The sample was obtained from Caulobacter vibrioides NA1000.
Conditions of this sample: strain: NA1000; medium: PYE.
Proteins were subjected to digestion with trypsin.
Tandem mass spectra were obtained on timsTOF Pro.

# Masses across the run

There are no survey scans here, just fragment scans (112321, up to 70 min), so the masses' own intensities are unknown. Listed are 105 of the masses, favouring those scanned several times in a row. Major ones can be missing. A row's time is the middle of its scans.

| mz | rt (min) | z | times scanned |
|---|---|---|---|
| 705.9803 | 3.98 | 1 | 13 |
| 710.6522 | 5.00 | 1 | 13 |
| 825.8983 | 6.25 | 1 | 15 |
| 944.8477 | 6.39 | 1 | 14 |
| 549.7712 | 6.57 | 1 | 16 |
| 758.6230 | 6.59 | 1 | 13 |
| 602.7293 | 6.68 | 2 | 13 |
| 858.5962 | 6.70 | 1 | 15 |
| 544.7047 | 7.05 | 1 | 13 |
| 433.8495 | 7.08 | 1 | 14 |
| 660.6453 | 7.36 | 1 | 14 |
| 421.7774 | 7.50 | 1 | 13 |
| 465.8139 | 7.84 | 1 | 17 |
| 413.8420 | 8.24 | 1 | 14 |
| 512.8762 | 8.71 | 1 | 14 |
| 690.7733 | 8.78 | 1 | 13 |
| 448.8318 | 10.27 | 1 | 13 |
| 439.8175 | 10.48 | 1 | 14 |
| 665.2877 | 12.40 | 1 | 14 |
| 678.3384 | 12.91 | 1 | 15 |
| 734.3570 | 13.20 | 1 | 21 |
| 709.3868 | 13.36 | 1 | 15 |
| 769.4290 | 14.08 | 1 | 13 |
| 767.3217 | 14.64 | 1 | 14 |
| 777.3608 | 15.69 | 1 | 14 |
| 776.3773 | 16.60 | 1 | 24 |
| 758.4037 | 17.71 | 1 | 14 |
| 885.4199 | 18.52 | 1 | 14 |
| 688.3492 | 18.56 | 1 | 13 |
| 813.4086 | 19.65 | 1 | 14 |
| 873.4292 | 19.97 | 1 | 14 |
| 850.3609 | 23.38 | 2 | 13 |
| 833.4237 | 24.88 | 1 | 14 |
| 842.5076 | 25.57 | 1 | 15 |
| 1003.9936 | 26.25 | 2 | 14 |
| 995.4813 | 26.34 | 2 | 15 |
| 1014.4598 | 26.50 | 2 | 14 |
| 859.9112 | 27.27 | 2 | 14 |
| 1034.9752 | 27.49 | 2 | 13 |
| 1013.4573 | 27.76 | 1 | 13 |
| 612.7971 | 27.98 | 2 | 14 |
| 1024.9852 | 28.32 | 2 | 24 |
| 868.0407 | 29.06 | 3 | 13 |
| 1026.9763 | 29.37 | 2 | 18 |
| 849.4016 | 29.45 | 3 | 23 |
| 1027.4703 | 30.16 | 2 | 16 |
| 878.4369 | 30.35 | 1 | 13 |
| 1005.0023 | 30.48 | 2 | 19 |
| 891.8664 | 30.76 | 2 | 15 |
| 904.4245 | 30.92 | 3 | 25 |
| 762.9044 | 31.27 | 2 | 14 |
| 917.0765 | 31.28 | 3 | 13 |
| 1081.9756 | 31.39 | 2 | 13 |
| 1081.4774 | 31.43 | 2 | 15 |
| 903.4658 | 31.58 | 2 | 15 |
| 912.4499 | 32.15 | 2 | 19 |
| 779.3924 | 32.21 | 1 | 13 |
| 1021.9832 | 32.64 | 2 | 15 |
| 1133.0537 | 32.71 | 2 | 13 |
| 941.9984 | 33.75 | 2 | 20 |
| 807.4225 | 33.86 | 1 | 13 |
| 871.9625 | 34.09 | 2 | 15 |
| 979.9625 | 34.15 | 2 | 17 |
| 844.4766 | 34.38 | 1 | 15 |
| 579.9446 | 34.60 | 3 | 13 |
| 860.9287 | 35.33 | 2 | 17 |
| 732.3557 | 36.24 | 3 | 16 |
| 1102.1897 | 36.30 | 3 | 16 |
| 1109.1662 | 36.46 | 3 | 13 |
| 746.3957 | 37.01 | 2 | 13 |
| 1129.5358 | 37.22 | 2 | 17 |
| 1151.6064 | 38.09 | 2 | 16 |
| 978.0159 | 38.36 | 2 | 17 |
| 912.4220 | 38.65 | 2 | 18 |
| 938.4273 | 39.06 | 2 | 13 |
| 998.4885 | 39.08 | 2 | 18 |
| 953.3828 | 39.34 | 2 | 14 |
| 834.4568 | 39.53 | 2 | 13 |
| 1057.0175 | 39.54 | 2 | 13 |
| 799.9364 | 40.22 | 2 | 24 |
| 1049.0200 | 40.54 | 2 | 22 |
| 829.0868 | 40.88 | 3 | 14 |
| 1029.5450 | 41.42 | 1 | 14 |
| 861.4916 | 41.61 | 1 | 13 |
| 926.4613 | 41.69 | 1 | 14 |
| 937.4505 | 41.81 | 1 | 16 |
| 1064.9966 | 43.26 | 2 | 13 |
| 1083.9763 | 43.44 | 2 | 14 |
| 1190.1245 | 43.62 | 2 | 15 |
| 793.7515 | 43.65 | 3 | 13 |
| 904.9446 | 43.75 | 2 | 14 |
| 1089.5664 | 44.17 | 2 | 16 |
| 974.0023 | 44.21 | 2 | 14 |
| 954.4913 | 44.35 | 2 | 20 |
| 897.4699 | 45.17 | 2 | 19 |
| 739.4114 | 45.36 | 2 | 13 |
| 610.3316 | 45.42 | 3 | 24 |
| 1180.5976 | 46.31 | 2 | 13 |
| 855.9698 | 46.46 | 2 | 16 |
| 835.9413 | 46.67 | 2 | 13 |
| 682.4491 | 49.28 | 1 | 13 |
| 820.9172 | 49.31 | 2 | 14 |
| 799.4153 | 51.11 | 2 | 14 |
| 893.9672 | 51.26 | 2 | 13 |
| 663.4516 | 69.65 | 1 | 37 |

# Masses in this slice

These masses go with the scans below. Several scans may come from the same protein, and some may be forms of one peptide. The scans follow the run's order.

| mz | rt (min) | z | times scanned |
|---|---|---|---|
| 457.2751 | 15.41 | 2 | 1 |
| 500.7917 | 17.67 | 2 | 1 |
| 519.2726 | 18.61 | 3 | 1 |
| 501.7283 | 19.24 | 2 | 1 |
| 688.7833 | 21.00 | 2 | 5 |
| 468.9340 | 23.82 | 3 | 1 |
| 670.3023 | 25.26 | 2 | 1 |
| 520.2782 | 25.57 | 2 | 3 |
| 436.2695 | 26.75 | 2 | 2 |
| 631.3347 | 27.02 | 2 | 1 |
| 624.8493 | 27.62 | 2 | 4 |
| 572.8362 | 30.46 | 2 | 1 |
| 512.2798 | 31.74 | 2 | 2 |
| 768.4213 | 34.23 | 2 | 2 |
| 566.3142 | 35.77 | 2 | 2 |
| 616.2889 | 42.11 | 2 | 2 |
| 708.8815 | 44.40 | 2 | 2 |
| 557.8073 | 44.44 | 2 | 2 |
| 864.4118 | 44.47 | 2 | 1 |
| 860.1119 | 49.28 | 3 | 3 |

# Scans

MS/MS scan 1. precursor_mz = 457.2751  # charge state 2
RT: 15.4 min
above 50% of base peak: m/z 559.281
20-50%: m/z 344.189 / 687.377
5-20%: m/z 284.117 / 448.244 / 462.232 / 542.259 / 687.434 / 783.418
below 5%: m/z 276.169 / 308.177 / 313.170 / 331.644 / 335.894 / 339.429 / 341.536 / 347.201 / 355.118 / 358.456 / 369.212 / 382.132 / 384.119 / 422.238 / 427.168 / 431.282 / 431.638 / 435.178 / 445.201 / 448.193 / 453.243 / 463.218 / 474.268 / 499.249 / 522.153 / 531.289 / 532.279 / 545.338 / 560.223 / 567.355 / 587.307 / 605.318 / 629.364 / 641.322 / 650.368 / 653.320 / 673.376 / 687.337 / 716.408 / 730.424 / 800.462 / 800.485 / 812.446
Peak identities:
* 276.169 = y2
* 347.201 = y3
* 462.232 = y4
* 559.281 = y5
* 687.377 = y6
* 344.189 = y6^2+
* 800.462 = y7
* 567.355 = b5
* 445.201 = y4-NH3
* 542.259 = y5-NH3
Plausible peptides:
  IIKPDATR (near certain)
Protein: Nucleoside diphosphate kinase (ndk, B8GW43)

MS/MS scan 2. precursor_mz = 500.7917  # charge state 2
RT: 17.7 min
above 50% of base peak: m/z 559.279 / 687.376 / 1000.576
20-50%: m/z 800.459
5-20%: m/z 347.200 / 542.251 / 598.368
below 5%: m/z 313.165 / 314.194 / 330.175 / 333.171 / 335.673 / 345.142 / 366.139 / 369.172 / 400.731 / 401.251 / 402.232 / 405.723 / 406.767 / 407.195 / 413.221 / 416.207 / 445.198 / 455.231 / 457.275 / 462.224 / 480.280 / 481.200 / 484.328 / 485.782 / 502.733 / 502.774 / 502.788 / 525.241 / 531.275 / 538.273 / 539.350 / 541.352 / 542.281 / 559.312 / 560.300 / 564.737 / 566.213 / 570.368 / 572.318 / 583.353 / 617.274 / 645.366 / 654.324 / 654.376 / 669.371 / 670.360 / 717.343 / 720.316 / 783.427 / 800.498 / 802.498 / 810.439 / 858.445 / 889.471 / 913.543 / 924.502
Against scan 1, the neutral mass is about 87.03 Da heavier. Shared peaks include scan 1's y3, y4, y5, y6 and y7. Moved by the same mass: that scan's b5 to 654.376 (b6 here).
Peak identities:
* 347.200 = y3
* 462.224 = y4
* 559.279 = y5
* 687.376 = y6
* 800.459 = y7
* 400.731 = y7^2+
* 913.543 = y8
* 457.275 = y8^2+
* 539.350 = b5
* 654.376 = b6
* 330.175 = y3-NH3
* 445.198 = y4-NH3
* 542.251 = y5-NH3
* 669.371 = y6-H2O
* 335.673 = y6-NH3^2+
* 783.427 = y7-NH3
* 1000.576 = prec
Plausible peptides:
  SIIKPDATR (near certain)
Protein: Nucleoside diphosphate kinase (ndk, B8GW43)

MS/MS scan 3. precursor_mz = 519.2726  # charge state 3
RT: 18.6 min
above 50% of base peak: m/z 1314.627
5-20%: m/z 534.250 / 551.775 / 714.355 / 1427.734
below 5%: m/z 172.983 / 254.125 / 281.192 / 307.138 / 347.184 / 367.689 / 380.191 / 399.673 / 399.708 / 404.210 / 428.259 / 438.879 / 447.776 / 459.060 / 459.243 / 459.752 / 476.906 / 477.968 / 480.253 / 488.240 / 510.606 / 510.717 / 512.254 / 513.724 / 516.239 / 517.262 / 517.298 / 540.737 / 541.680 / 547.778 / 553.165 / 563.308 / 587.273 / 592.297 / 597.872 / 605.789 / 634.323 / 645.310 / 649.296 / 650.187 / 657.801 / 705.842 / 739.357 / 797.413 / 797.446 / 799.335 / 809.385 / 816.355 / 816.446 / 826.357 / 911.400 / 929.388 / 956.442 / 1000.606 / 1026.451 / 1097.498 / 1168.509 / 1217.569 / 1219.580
Peak identities:
* 404.210 = y4
* 517.298 = y5
* 551.775 = y10^2+
* 1217.569 = y11
* 1314.627 = y12
* 438.879 = y12^3+
* 1427.734 = y13
* 714.355 = y13^2+
* 634.323 = b11^2+
* 649.296 = y12-NH3^2+
* 705.842 = y13-NH3^2+
Plausible peptides:
  KLPDADRQDLDAAK (near certain)
Protein: Spx/MgsR-related protein (CCNA_01714, A0A0H3CA40)

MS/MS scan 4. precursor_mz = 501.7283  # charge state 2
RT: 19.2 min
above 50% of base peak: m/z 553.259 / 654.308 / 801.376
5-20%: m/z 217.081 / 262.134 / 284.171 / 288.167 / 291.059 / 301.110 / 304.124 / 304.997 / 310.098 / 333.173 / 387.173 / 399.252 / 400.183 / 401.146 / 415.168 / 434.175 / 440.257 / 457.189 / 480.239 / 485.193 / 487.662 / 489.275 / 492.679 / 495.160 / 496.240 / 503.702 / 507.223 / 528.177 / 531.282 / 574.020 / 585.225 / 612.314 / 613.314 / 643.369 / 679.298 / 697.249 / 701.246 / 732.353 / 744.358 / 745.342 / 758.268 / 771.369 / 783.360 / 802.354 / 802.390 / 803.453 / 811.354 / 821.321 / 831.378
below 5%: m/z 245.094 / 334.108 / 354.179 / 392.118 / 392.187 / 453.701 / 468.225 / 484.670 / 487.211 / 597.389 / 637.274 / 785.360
Peak identities:
* 333.173 = y3
* 496.240 = y4
* 553.259 = y5
* 654.308 = y6
* 801.376 = y7
* 507.223 = b5
* 637.274 = y6-NH3
* 783.360 = y7-H2O
* 392.187 = y7-H2O^2+
Plausible peptides:
  SNFTGYADK (near certain)
Protein: Very-long-chain acyl-CoA synthetase (CCNA_02384, A0A0H3CAI6)

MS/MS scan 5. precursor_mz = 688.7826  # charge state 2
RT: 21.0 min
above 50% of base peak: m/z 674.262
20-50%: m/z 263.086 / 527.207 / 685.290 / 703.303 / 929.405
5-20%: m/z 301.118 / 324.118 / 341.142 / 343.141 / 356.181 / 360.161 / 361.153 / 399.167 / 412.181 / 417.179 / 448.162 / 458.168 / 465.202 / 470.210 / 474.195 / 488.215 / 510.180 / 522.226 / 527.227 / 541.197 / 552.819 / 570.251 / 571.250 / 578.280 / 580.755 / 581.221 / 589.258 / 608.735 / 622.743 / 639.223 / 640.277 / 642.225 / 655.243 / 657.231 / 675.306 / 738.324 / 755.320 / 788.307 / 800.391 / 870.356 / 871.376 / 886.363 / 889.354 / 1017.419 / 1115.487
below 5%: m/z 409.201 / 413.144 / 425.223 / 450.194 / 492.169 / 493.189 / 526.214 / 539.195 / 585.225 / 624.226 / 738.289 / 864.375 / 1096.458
Peak identities:
* 263.086 = y2
* 448.162 = y4
* 674.262 = y6
* 788.307 = y7
* 889.354 = y8
* 1017.419 = y10
* 360.161 = b3
* 417.179 = b4
* 488.215 = b5
* 589.258 = b6
* 703.303 = b7
* 929.405 = b9
* 657.231 = y6-NH3
* 399.167 = b4-H2O
* 470.210 = b5-H2O
* 571.250 = b6-H2O
* 685.290 = b7-H2O
* 1096.458 = b11-H2O
* 361.153 = int MGAT
* 412.181 = int PENA
* 527.207 = int PENAD
Plausible peptides:
  EVMGATNPENADE (near certain)
Protein: Nucleoside diphosphate kinase (ndk, B8GW43)

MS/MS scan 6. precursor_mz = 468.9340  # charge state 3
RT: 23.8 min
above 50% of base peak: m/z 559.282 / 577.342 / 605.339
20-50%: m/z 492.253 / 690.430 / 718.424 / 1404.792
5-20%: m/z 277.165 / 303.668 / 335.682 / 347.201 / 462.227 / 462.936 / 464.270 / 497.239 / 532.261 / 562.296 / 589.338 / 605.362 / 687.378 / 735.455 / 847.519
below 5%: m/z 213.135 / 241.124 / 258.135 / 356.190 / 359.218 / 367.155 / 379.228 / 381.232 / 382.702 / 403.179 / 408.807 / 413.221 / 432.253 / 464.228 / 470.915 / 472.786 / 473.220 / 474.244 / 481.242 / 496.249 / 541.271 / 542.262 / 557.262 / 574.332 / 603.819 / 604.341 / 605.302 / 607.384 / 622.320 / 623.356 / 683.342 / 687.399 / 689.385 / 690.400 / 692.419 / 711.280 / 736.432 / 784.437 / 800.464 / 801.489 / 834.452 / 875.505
Compared with scan 2, this peptide measures about 404.21 Da heavier. The peaks in common include scan 2's y3, y4, y5, y6 and y7.
Peak identities:
* 347.201 = y3
* 462.227 = y4
* 559.282 = y5
* 687.378 = y6
* 800.464 = y7
* 574.332 = y10^2+
* 492.253 = b4
* 605.339 = b5
* 718.424 = b6
* 541.271 = y5-H2O
* 542.262 = y5-NH3
* 335.682 = y6-NH3^2+
* 474.244 = b4-H2O
* 577.342 = a5
* 690.430 = a6
* 462.936 = prec-H2O^3+
* 1404.792 = prec
Plausible peptides:
  RTFSIIKPDATR (near certain)
Protein: Nucleoside diphosphate kinase (ndk, B8GW43)

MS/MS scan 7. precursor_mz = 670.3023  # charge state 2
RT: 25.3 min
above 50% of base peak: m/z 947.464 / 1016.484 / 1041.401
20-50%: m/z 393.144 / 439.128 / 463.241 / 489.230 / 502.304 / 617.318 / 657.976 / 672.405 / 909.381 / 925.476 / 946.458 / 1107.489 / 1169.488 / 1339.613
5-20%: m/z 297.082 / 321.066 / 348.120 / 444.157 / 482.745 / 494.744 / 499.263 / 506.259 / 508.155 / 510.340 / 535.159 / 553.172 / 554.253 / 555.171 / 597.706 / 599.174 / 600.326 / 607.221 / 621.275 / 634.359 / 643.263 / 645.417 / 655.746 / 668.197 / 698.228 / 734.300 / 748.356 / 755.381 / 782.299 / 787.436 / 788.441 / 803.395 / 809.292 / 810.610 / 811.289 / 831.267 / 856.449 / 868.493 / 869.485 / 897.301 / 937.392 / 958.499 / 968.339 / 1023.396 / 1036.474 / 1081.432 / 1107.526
Peak identities:
* 393.144 = y3
* 553.172 = y4
* 668.197 = y5
* 831.267 = y6
* 1041.401 = y8
* 1169.488 = y9
* 672.405 = b6
* 787.436 = b7
* 947.464 = b8
* 1107.489 = b9
* 554.253 = b9^2+
* 535.159 = y4-H2O
* 1023.396 = y8-H2O
* 439.128 = int YDC(cam)
* 489.230 = int PIYD
* 502.304 = int KPIY
* 809.292 = int PIYDC(cam)C(cam)
Plausible peptides:
  AVKPIYDC(cam)C(cam)VD (near certain)
Protein: YdcF-like family protein (CCNA_02301, A0A0H3C9H1)

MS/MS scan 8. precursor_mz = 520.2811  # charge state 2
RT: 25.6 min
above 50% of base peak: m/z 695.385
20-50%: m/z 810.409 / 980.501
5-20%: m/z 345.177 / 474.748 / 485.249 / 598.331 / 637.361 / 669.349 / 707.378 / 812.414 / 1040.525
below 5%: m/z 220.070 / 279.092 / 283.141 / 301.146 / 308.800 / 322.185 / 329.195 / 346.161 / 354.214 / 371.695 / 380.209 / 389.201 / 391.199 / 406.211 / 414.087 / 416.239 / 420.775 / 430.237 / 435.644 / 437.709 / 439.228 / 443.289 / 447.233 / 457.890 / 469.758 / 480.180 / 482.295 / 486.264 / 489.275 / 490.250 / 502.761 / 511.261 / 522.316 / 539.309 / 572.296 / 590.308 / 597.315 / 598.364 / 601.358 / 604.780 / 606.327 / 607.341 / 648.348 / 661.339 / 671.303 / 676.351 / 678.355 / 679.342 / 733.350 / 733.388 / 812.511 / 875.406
Peak identities:
* 322.185 = y2
* 485.249 = y3
* 598.331 = y4
* 695.385 = y5
* 810.409 = y6
* 469.758 = y7^2+
* 345.177 = b3
* 678.355 = y5-NH3
Plausible peptides:
  TKDPLYFR (near certain)
Protein: Very-long-chain acyl-CoA synthetase (CCNA_02384, A0A0H3CAI6)

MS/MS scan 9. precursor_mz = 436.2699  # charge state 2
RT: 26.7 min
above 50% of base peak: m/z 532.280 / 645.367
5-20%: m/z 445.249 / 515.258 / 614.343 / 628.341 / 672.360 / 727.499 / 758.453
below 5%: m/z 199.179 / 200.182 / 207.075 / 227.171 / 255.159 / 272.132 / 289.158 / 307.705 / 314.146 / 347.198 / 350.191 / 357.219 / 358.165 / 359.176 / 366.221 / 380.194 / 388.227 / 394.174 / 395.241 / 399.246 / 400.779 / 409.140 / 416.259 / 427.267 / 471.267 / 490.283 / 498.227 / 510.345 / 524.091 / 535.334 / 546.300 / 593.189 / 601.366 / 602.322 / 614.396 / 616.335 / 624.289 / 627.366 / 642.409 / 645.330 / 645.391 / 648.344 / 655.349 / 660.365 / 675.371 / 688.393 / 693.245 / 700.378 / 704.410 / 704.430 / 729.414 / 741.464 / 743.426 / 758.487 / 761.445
Peak identities:
* 289.158 = y2
* 388.227 = y3
* 445.249 = y4
* 532.280 = y5
* 645.367 = y6
* 758.453 = y7
* 227.171 = b2
* 272.132 = y2-NH3
* 515.258 = y5-NH3
* 627.366 = y6-H2O
* 628.341 = y6-NH3
* 199.179 = a2
* 427.267 = prec-H2O^2+
Plausible peptides:
  LLISGVNR (near certain)
Protein: YdcF-like family protein (CCNA_02301, A0A0H3C9H1)

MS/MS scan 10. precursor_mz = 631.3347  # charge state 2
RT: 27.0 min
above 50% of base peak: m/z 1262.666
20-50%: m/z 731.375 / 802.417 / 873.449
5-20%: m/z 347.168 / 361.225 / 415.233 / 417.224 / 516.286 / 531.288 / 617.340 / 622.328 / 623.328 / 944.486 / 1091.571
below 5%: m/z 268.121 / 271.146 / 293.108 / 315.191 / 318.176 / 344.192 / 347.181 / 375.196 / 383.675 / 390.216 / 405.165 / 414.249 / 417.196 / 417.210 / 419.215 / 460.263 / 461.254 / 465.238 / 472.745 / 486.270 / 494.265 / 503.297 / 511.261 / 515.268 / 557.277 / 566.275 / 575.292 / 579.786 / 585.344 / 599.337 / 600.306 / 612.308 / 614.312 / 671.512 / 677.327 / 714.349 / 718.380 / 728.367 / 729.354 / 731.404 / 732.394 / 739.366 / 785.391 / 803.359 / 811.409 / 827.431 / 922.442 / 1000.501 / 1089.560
Peak identities:
* 417.224 = y4
* 516.286 = y5
* 617.340 = y6
* 731.375 = y7
* 802.417 = y8
* 873.449 = y9
* 944.486 = y10
* 472.745 = y10^2+
* 1091.571 = y11
* 318.176 = b3
* 460.263 = b5
* 531.288 = b6
* 599.337 = y6-H2O
* 600.306 = y6-NH3
* 714.349 = y7-NH3
* 785.391 = y8-NH3
* 566.275 = y12-NH3^2+
* 728.367 = b8-H2O
* 729.354 = b8-NH3
* 827.431 = b9-H2O
* 503.297 = a6
* 622.328 = prec-H2O^2+
* 347.168 = int GFAA
Plausible peptides:
  LGFAAANTVGNAR (near certain)
Protein: YdcF-like family protein (CCNA_02301, A0A0H3C9H1)

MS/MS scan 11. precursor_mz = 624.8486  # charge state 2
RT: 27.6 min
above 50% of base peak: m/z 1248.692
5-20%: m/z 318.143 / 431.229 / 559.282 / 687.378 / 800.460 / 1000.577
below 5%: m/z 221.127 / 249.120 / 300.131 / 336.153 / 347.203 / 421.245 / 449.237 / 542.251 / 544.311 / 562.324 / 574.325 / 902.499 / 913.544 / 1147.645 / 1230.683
Relative to scan 6, this peptide measures about 156.10 Da lighter. Recurring here: scan 6's y3, y5, y6, y7 and y10^2+. Moved by the same mass: that scan's b4 to 336.153 (b3 here), b5 to 449.237 (b4 here), b6 to 562.324 (b5 here).
Peak identities:
* 347.203 = y3
* 559.282 = y5
* 687.378 = y6
* 800.460 = y7
* 913.544 = y8
* 1000.577 = y9
* 1147.645 = y10
* 574.325 = y10^2+
* 249.120 = b2
* 336.153 = b3
* 449.237 = b4
* 562.324 = b5
* 902.499 = b8
* 542.251 = y5-NH3
* 318.143 = b3-H2O
* 431.229 = b4-H2O
* 544.311 = b5-H2O
* 221.127 = a2
* 421.245 = a4
* 1248.692 = prec
Plausible peptides:
  TFSIIKPDATR (near certain)
Protein: Nucleoside diphosphate kinase (ndk, B8GW43)

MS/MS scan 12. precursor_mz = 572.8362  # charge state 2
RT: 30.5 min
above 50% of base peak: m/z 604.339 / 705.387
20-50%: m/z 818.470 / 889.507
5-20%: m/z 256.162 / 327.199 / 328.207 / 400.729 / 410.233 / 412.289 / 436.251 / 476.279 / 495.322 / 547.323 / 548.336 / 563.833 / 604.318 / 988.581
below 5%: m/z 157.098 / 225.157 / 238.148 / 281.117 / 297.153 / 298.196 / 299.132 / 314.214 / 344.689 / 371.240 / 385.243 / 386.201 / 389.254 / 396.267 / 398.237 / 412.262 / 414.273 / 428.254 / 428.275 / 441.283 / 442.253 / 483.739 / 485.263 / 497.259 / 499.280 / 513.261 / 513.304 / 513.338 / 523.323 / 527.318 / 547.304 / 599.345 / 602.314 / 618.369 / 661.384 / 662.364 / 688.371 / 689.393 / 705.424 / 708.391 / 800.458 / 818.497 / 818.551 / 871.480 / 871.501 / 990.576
Peak identities:
* 389.254 = y3
* 476.279 = y4
* 547.323 = y5
* 604.339 = y6
* 705.387 = y7
* 818.470 = y8
* 889.507 = y9
* 988.581 = y10
* 157.098 = b2
* 256.162 = b3
* 327.199 = b4
* 371.240 = y3-H2O
* 688.371 = y7-NH3
* 344.689 = y7-NH3^2+
* 800.458 = y8-H2O
* 400.729 = y8-H2O^2+
* 871.501 = y9-H2O
* 436.251 = y9-H2O^2+
* 523.323 = b6-H2O
* 563.833 = prec-H2O^2+
* 385.243 = int VALT
Plausible peptides:
  GVVALTGASTLR (near certain)
Protein: YdcF-like family protein (CCNA_02301, A0A0H3C9H1)

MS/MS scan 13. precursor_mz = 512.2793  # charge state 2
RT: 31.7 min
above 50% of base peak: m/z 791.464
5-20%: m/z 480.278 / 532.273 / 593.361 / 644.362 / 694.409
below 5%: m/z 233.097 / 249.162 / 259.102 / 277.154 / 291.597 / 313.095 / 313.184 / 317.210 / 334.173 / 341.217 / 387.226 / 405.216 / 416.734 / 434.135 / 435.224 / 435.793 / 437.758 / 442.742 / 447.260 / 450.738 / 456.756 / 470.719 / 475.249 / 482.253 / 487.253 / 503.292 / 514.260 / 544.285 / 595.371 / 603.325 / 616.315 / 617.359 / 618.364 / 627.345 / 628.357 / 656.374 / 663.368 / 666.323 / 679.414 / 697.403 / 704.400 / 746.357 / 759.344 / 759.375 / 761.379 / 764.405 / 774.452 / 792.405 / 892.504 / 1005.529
Peak identities:
* 480.278 = y4
* 593.361 = y5
* 694.409 = y6
* 791.464 = y7
* 892.504 = y8
* 233.097 = b2
* 544.285 = b5
* 387.226 = y7-H2O^2+
* 437.758 = y8-H2O^2+
* 746.357 = b7-H2O
* 277.154 = int LY
* 334.173 = int LYG
* 435.224 = int TLYG
* 447.260 = int LYGI
* 475.249 = int PTLY
* 532.273 = int PTLYG
Plausible peptides:
  MTPTLYGIK (near certain)
Protein: Spx/MgsR-related protein (CCNA_01714, A0A0H3CA40)

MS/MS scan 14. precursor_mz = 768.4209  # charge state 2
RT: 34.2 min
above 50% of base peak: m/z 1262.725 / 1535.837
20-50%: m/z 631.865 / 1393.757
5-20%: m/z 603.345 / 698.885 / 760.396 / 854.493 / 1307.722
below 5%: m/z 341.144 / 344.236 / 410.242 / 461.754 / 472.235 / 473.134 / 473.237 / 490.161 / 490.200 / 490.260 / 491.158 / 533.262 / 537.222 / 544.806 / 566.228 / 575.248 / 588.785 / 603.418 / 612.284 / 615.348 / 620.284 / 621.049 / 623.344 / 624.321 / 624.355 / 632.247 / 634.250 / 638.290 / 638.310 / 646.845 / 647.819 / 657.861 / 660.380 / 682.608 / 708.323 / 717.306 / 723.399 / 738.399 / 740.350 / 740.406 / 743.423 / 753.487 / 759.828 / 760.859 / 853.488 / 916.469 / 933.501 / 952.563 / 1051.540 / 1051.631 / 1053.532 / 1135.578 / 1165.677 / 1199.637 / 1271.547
Peak identities:
* 603.345 = y5
* 740.406 = y6
* 853.488 = y7
* 952.563 = y8
* 1051.631 = y9
* 1165.677 = y10
* 1262.725 = y11
* 631.865 = y11^2+
* 1393.757 = y12
* 933.501 = b9
* 623.344 = y11-NH3^2+
* 916.469 = b9-NH3
* 1535.837 = prec
* 410.242 = int PNVV
* 660.380 = int PNVVLH
Plausible peptides:
  AAMPNVVLHPYPVK (near certain)
Protein: YdcF-like family protein (CCNA_02301, A0A0H3C9H1)

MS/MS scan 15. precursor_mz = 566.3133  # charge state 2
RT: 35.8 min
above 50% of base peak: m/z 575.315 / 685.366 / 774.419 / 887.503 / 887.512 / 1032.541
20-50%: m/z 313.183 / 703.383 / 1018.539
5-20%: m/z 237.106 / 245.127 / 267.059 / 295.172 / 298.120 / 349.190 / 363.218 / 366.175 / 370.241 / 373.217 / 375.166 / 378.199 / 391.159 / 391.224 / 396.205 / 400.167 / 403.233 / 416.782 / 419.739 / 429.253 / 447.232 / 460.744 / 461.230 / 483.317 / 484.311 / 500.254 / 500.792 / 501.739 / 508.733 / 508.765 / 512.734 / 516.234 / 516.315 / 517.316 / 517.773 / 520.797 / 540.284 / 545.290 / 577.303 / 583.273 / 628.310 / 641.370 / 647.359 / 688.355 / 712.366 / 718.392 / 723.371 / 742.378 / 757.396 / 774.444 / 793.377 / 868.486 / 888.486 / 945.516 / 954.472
Peak identities:
* 575.315 = y5
* 703.383 = y6
* 774.419 = y7
* 887.503 = y8
* 1018.539 = y9
* 245.127 = b2
* 429.253 = b4
* 685.366 = y6-H2O
* 757.396 = y7-NH3
* 540.284 = b5-NH3
Plausible peptides:
  LMLAQPSMIK (near certain)
Protein: Spx/MgsR-related protein (CCNA_01714, A0A0H3CA40)

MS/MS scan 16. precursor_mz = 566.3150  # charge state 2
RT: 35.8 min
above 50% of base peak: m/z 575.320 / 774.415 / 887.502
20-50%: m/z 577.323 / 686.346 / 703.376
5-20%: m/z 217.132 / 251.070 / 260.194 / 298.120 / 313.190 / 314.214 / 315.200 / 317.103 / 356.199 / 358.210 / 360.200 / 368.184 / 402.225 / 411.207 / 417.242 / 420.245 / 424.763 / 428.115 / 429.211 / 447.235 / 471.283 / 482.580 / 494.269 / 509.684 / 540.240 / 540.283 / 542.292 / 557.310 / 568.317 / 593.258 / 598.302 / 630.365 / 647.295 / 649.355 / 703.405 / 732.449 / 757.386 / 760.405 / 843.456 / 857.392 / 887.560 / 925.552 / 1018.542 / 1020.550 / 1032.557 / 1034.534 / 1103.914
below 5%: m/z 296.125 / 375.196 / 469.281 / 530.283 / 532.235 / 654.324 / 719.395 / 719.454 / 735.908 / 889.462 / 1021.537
The same precursor as scan 15 and at about the same time. Recurring here: scan 15's y5, y6, y7, y8 and y9.
Peak identities:
* 260.194 = y2
* 575.320 = y5
* 703.376 = y6
* 774.415 = y7
* 887.502 = y8
* 1018.542 = y9
* 358.210 = b3
* 557.310 = b5
* 686.346 = y6-NH3
* 757.386 = y7-NH3
* 540.283 = b5-NH3
Plausible peptides:
  LMLAQPSMIK (near certain)
Protein: Spx/MgsR-related protein (CCNA_01714, A0A0H3CA40)

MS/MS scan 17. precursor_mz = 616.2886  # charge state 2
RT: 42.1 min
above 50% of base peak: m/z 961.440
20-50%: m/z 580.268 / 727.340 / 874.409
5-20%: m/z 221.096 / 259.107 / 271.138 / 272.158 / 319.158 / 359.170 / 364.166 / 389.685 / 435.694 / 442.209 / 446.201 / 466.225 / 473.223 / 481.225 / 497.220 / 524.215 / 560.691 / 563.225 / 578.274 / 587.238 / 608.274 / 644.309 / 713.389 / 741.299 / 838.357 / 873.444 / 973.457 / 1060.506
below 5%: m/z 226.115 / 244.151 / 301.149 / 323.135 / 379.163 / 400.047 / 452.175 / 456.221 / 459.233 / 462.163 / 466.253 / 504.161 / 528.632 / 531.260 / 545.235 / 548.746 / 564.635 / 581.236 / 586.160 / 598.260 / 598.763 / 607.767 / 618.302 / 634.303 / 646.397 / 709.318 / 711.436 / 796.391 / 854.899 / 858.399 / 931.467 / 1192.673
Peak identities:
* 319.158 = y3
* 466.225 = y4
* 580.268 = y5
* 727.340 = y6
* 874.409 = y7
* 961.440 = y8
* 481.225 = y8^2+
* 1060.506 = y9
* 271.138 = b3
* 301.149 = y3-H2O
* 709.318 = y6-H2O
* 634.303 = b6-H2O
* 607.767 = prec-NH3^2+
* 524.215 = int FNFD
Plausible peptides:
  GNVSFFNFDGK (near certain)
Protein: Very-long-chain acyl-CoA synthetase (CCNA_02384, A0A0H3CAI6)

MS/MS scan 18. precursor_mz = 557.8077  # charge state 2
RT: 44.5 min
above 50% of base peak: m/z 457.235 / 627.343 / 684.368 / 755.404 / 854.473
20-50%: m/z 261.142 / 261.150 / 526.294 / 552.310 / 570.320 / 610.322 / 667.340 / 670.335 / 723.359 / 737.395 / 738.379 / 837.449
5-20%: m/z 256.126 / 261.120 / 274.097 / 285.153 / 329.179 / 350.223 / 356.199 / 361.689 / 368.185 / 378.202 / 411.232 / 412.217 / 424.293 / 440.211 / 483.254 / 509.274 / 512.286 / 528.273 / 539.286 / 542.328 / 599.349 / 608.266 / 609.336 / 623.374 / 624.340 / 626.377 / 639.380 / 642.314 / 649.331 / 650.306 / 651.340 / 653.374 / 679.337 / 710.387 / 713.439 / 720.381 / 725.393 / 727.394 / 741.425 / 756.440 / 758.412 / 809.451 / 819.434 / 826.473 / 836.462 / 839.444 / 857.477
Peak identities:
* 261.142 = y2
* 329.179 = b3
* 457.235 = b5
* 570.320 = b6
* 684.368 = b7
* 755.404 = b8
* 854.473 = b9
* 528.273 = y5-NH3
* 368.185 = b4-H2O
* 440.211 = b5-NH3
* 552.310 = b6-H2O
* 667.340 = b7-NH3
* 737.395 = b8-H2O
* 738.379 = b8-NH3
* 836.462 = b9-H2O
* 837.449 = b9-NH3
* 542.328 = a6
* 826.473 = a9
* 285.153 = int NAV
Plausible peptides:
  NLTGAINAVIE (near certain)
Protein: Nucleoside diphosphate kinase (ndk, B8GW43)

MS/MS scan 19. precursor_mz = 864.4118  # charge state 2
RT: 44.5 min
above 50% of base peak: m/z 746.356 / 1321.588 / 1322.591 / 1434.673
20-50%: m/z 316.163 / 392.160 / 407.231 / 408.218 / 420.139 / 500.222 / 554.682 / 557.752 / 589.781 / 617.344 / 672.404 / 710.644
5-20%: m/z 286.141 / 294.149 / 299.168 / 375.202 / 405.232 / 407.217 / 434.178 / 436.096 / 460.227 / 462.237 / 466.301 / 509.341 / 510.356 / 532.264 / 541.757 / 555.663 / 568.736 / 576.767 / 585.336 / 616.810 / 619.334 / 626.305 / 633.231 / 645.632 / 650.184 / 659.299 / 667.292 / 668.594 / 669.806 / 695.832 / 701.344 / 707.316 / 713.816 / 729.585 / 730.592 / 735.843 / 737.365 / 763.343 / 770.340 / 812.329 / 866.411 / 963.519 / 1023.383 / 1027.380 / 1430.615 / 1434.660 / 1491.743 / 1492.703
Peak identities:
* 294.149 = y3
* 407.231 = y4
* 509.341 = b5
* 672.404 = b6
* 1321.588 = b11
* 1434.673 = b12
* 746.356 = b13^2+
* 763.343 = y7-H2O
* 770.340 = y13-H2O^2+
* 286.141 = int DLG
* 420.139 = int C(cam)C(cam)V
* 436.096 = int DC(cam)C(cam)
* 1322.591 = b11 iso1
Plausible peptides:
  AVKPIYDC(cam)C(cam)VDLGFA (toss-up)
Protein: YdcF-like family protein (CCNA_02301, A0A0H3C9H1), if the peptide is right

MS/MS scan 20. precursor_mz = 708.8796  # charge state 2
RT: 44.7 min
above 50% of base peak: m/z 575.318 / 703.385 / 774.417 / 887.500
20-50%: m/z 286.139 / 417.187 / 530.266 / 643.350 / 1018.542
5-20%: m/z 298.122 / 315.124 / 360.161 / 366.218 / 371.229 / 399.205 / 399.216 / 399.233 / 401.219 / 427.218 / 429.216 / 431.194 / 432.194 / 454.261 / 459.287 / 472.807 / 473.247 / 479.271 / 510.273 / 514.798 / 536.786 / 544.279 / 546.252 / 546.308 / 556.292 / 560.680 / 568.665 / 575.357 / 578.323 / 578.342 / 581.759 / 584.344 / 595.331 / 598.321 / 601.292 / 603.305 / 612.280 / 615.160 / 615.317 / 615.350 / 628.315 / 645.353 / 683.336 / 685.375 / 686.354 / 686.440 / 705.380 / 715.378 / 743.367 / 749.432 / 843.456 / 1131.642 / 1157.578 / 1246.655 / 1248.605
Against scan 16, the neutral mass is about 285.13 Da heavier. Recurring here: scan 16's y5, y6, y7, y8 and y9. Shifted by that mass: that scan's b3 to 643.350 (b6 here).
Peak identities:
* 575.318 = y5
* 703.385 = y6
* 774.417 = y7
* 887.500 = y8
* 1018.542 = y9
* 1131.642 = y10
* 1246.655 = y11
* 286.139 = b3
* 530.266 = b5
* 643.350 = b6
* 1157.578 = b11
* 685.375 = y6-H2O
* 686.354 = y6-NH3
* 615.317 = y11-NH3^2+
* 615.350 = a6
* 360.161 = int DLM
* 429.216 = int PSMI
* 473.247 = int DLML
Plausible peptides:
  AVDLMLAQPSMIK (near certain)
Protein: Spx/MgsR-related protein (CCNA_01714, A0A0H3CA40)

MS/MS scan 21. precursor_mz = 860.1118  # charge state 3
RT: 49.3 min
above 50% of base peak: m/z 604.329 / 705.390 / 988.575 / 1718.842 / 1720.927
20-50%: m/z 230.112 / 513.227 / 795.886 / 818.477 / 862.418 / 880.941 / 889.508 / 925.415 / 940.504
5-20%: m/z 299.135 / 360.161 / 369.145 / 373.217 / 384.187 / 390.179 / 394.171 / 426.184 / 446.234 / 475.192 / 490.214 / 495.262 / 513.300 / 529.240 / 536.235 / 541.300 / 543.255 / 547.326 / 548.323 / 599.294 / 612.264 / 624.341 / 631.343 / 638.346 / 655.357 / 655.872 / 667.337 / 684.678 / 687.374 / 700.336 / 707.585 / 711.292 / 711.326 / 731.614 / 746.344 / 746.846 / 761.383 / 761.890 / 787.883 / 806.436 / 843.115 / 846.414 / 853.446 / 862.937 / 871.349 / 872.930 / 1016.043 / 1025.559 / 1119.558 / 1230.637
Compared with scan 12, this peptide measures about 1433.66 Da heavier. Shared peaks include that scan's y5, y7, y8, y9 and y10.
Peak identities:
* 547.326 = y5
* 705.390 = y7
* 818.477 = y8
* 889.508 = y9
* 988.575 = y10
* 940.504 = y19^2+
* 925.415 = b9
* 687.374 = y7-H2O
* 1016.043 = y21-NH3^2+
* 513.227 = b5-H2O
* 230.112 = int TGA
Plausible peptides:
  VDQSTPAPEPPISDGVVALTGASTLR (very likely)
Protein: YdcF-like family protein (CCNA_02301, A0A0H3C9H1)

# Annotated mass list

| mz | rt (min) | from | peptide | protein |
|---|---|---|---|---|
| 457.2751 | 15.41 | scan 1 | IIKPDATR | ndk |
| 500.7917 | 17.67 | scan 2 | SIIKPDATR | ndk |
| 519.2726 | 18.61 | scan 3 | KLPDADRQDLDAAK | Spx/MgsR-related protein (A0A0H3CA40) |
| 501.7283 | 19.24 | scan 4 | SNFTGYADK | Very-long-chain acyl-CoA synthetase (A0A0H3CAI6) |
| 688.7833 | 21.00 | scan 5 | EVMGATNPENADE | ndk |
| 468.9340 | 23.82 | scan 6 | RTFSIIKPDATR | ndk |
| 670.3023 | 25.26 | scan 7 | AVKPIYDC(cam)C(cam)VD | YdcF-like family protein (A0A0H3C9H1) |
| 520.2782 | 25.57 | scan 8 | TKDPLYFR | Very-long-chain acyl-CoA synthetase (A0A0H3CAI6) |
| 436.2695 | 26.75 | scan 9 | LLISGVNR | YdcF-like family protein (A0A0H3C9H1) |
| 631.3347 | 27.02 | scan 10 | LGFAAANTVGNAR | YdcF-like family protein (A0A0H3C9H1) |
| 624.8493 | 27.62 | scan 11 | TFSIIKPDATR | ndk |
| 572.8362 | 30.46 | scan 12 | GVVALTGASTLR | YdcF-like family protein (A0A0H3C9H1) |
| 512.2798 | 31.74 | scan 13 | MTPTLYGIK | Spx/MgsR-related protein (A0A0H3CA40) |
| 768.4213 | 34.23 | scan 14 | AAMPNVVLHPYPVK | YdcF-like family protein (A0A0H3C9H1) |
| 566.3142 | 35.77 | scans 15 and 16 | LMLAQPSMIK | Spx/MgsR-related protein (A0A0H3CA40) |
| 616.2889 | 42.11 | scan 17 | GNVSFFNFDGK | Very-long-chain acyl-CoA synthetase (A0A0H3CAI6) |
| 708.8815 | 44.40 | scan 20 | AVDLMLAQPSMIK | Spx/MgsR-related protein (A0A0H3CA40) |
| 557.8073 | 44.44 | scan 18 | NLTGAINAVIE | ndk |
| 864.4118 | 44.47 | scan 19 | AVKPIYDC(cam)C(cam)VDLGFA (uncertain) | YdcF-like family protein (A0A0H3C9H1), if the peptide is right |
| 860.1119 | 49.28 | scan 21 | VDQSTPAPEPPISDGVVALTGASTLR | YdcF-like family protein (A0A0H3C9H1) |

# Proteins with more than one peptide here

- Scans 1, 2, 5, 6, 11 and 18: 6 peptides of Nucleoside diphosphate kinase (ndk, B8GW43). These scans cover residues 4-15, 17-27 and 87-99 of its 139 residues.
- Scans 3, 13, 15, 16 and 20: 4 peptides of Spx/MgsR-related protein (CCNA_01714, A0A0H3CA40). These scans cover residues 1-9 and 65-91 of its 115 residues.
- Scans 4, 8 and 17: 3 peptides of Very-long-chain acyl-CoA synthetase (CCNA_02384, A0A0H3CAI6). These scans cover residues 345-355, 413-421 and 565-572 of its 596 residues.
- Scans 7, 9, 10, 12, 14 and 21: 6 peptides of YdcF-like family protein (CCNA_02301, A0A0H3C9H1). These scans cover residues 25-50, 66-73, 86-109 and 141-154 of its 205 residues. Scan 19 may belong here too.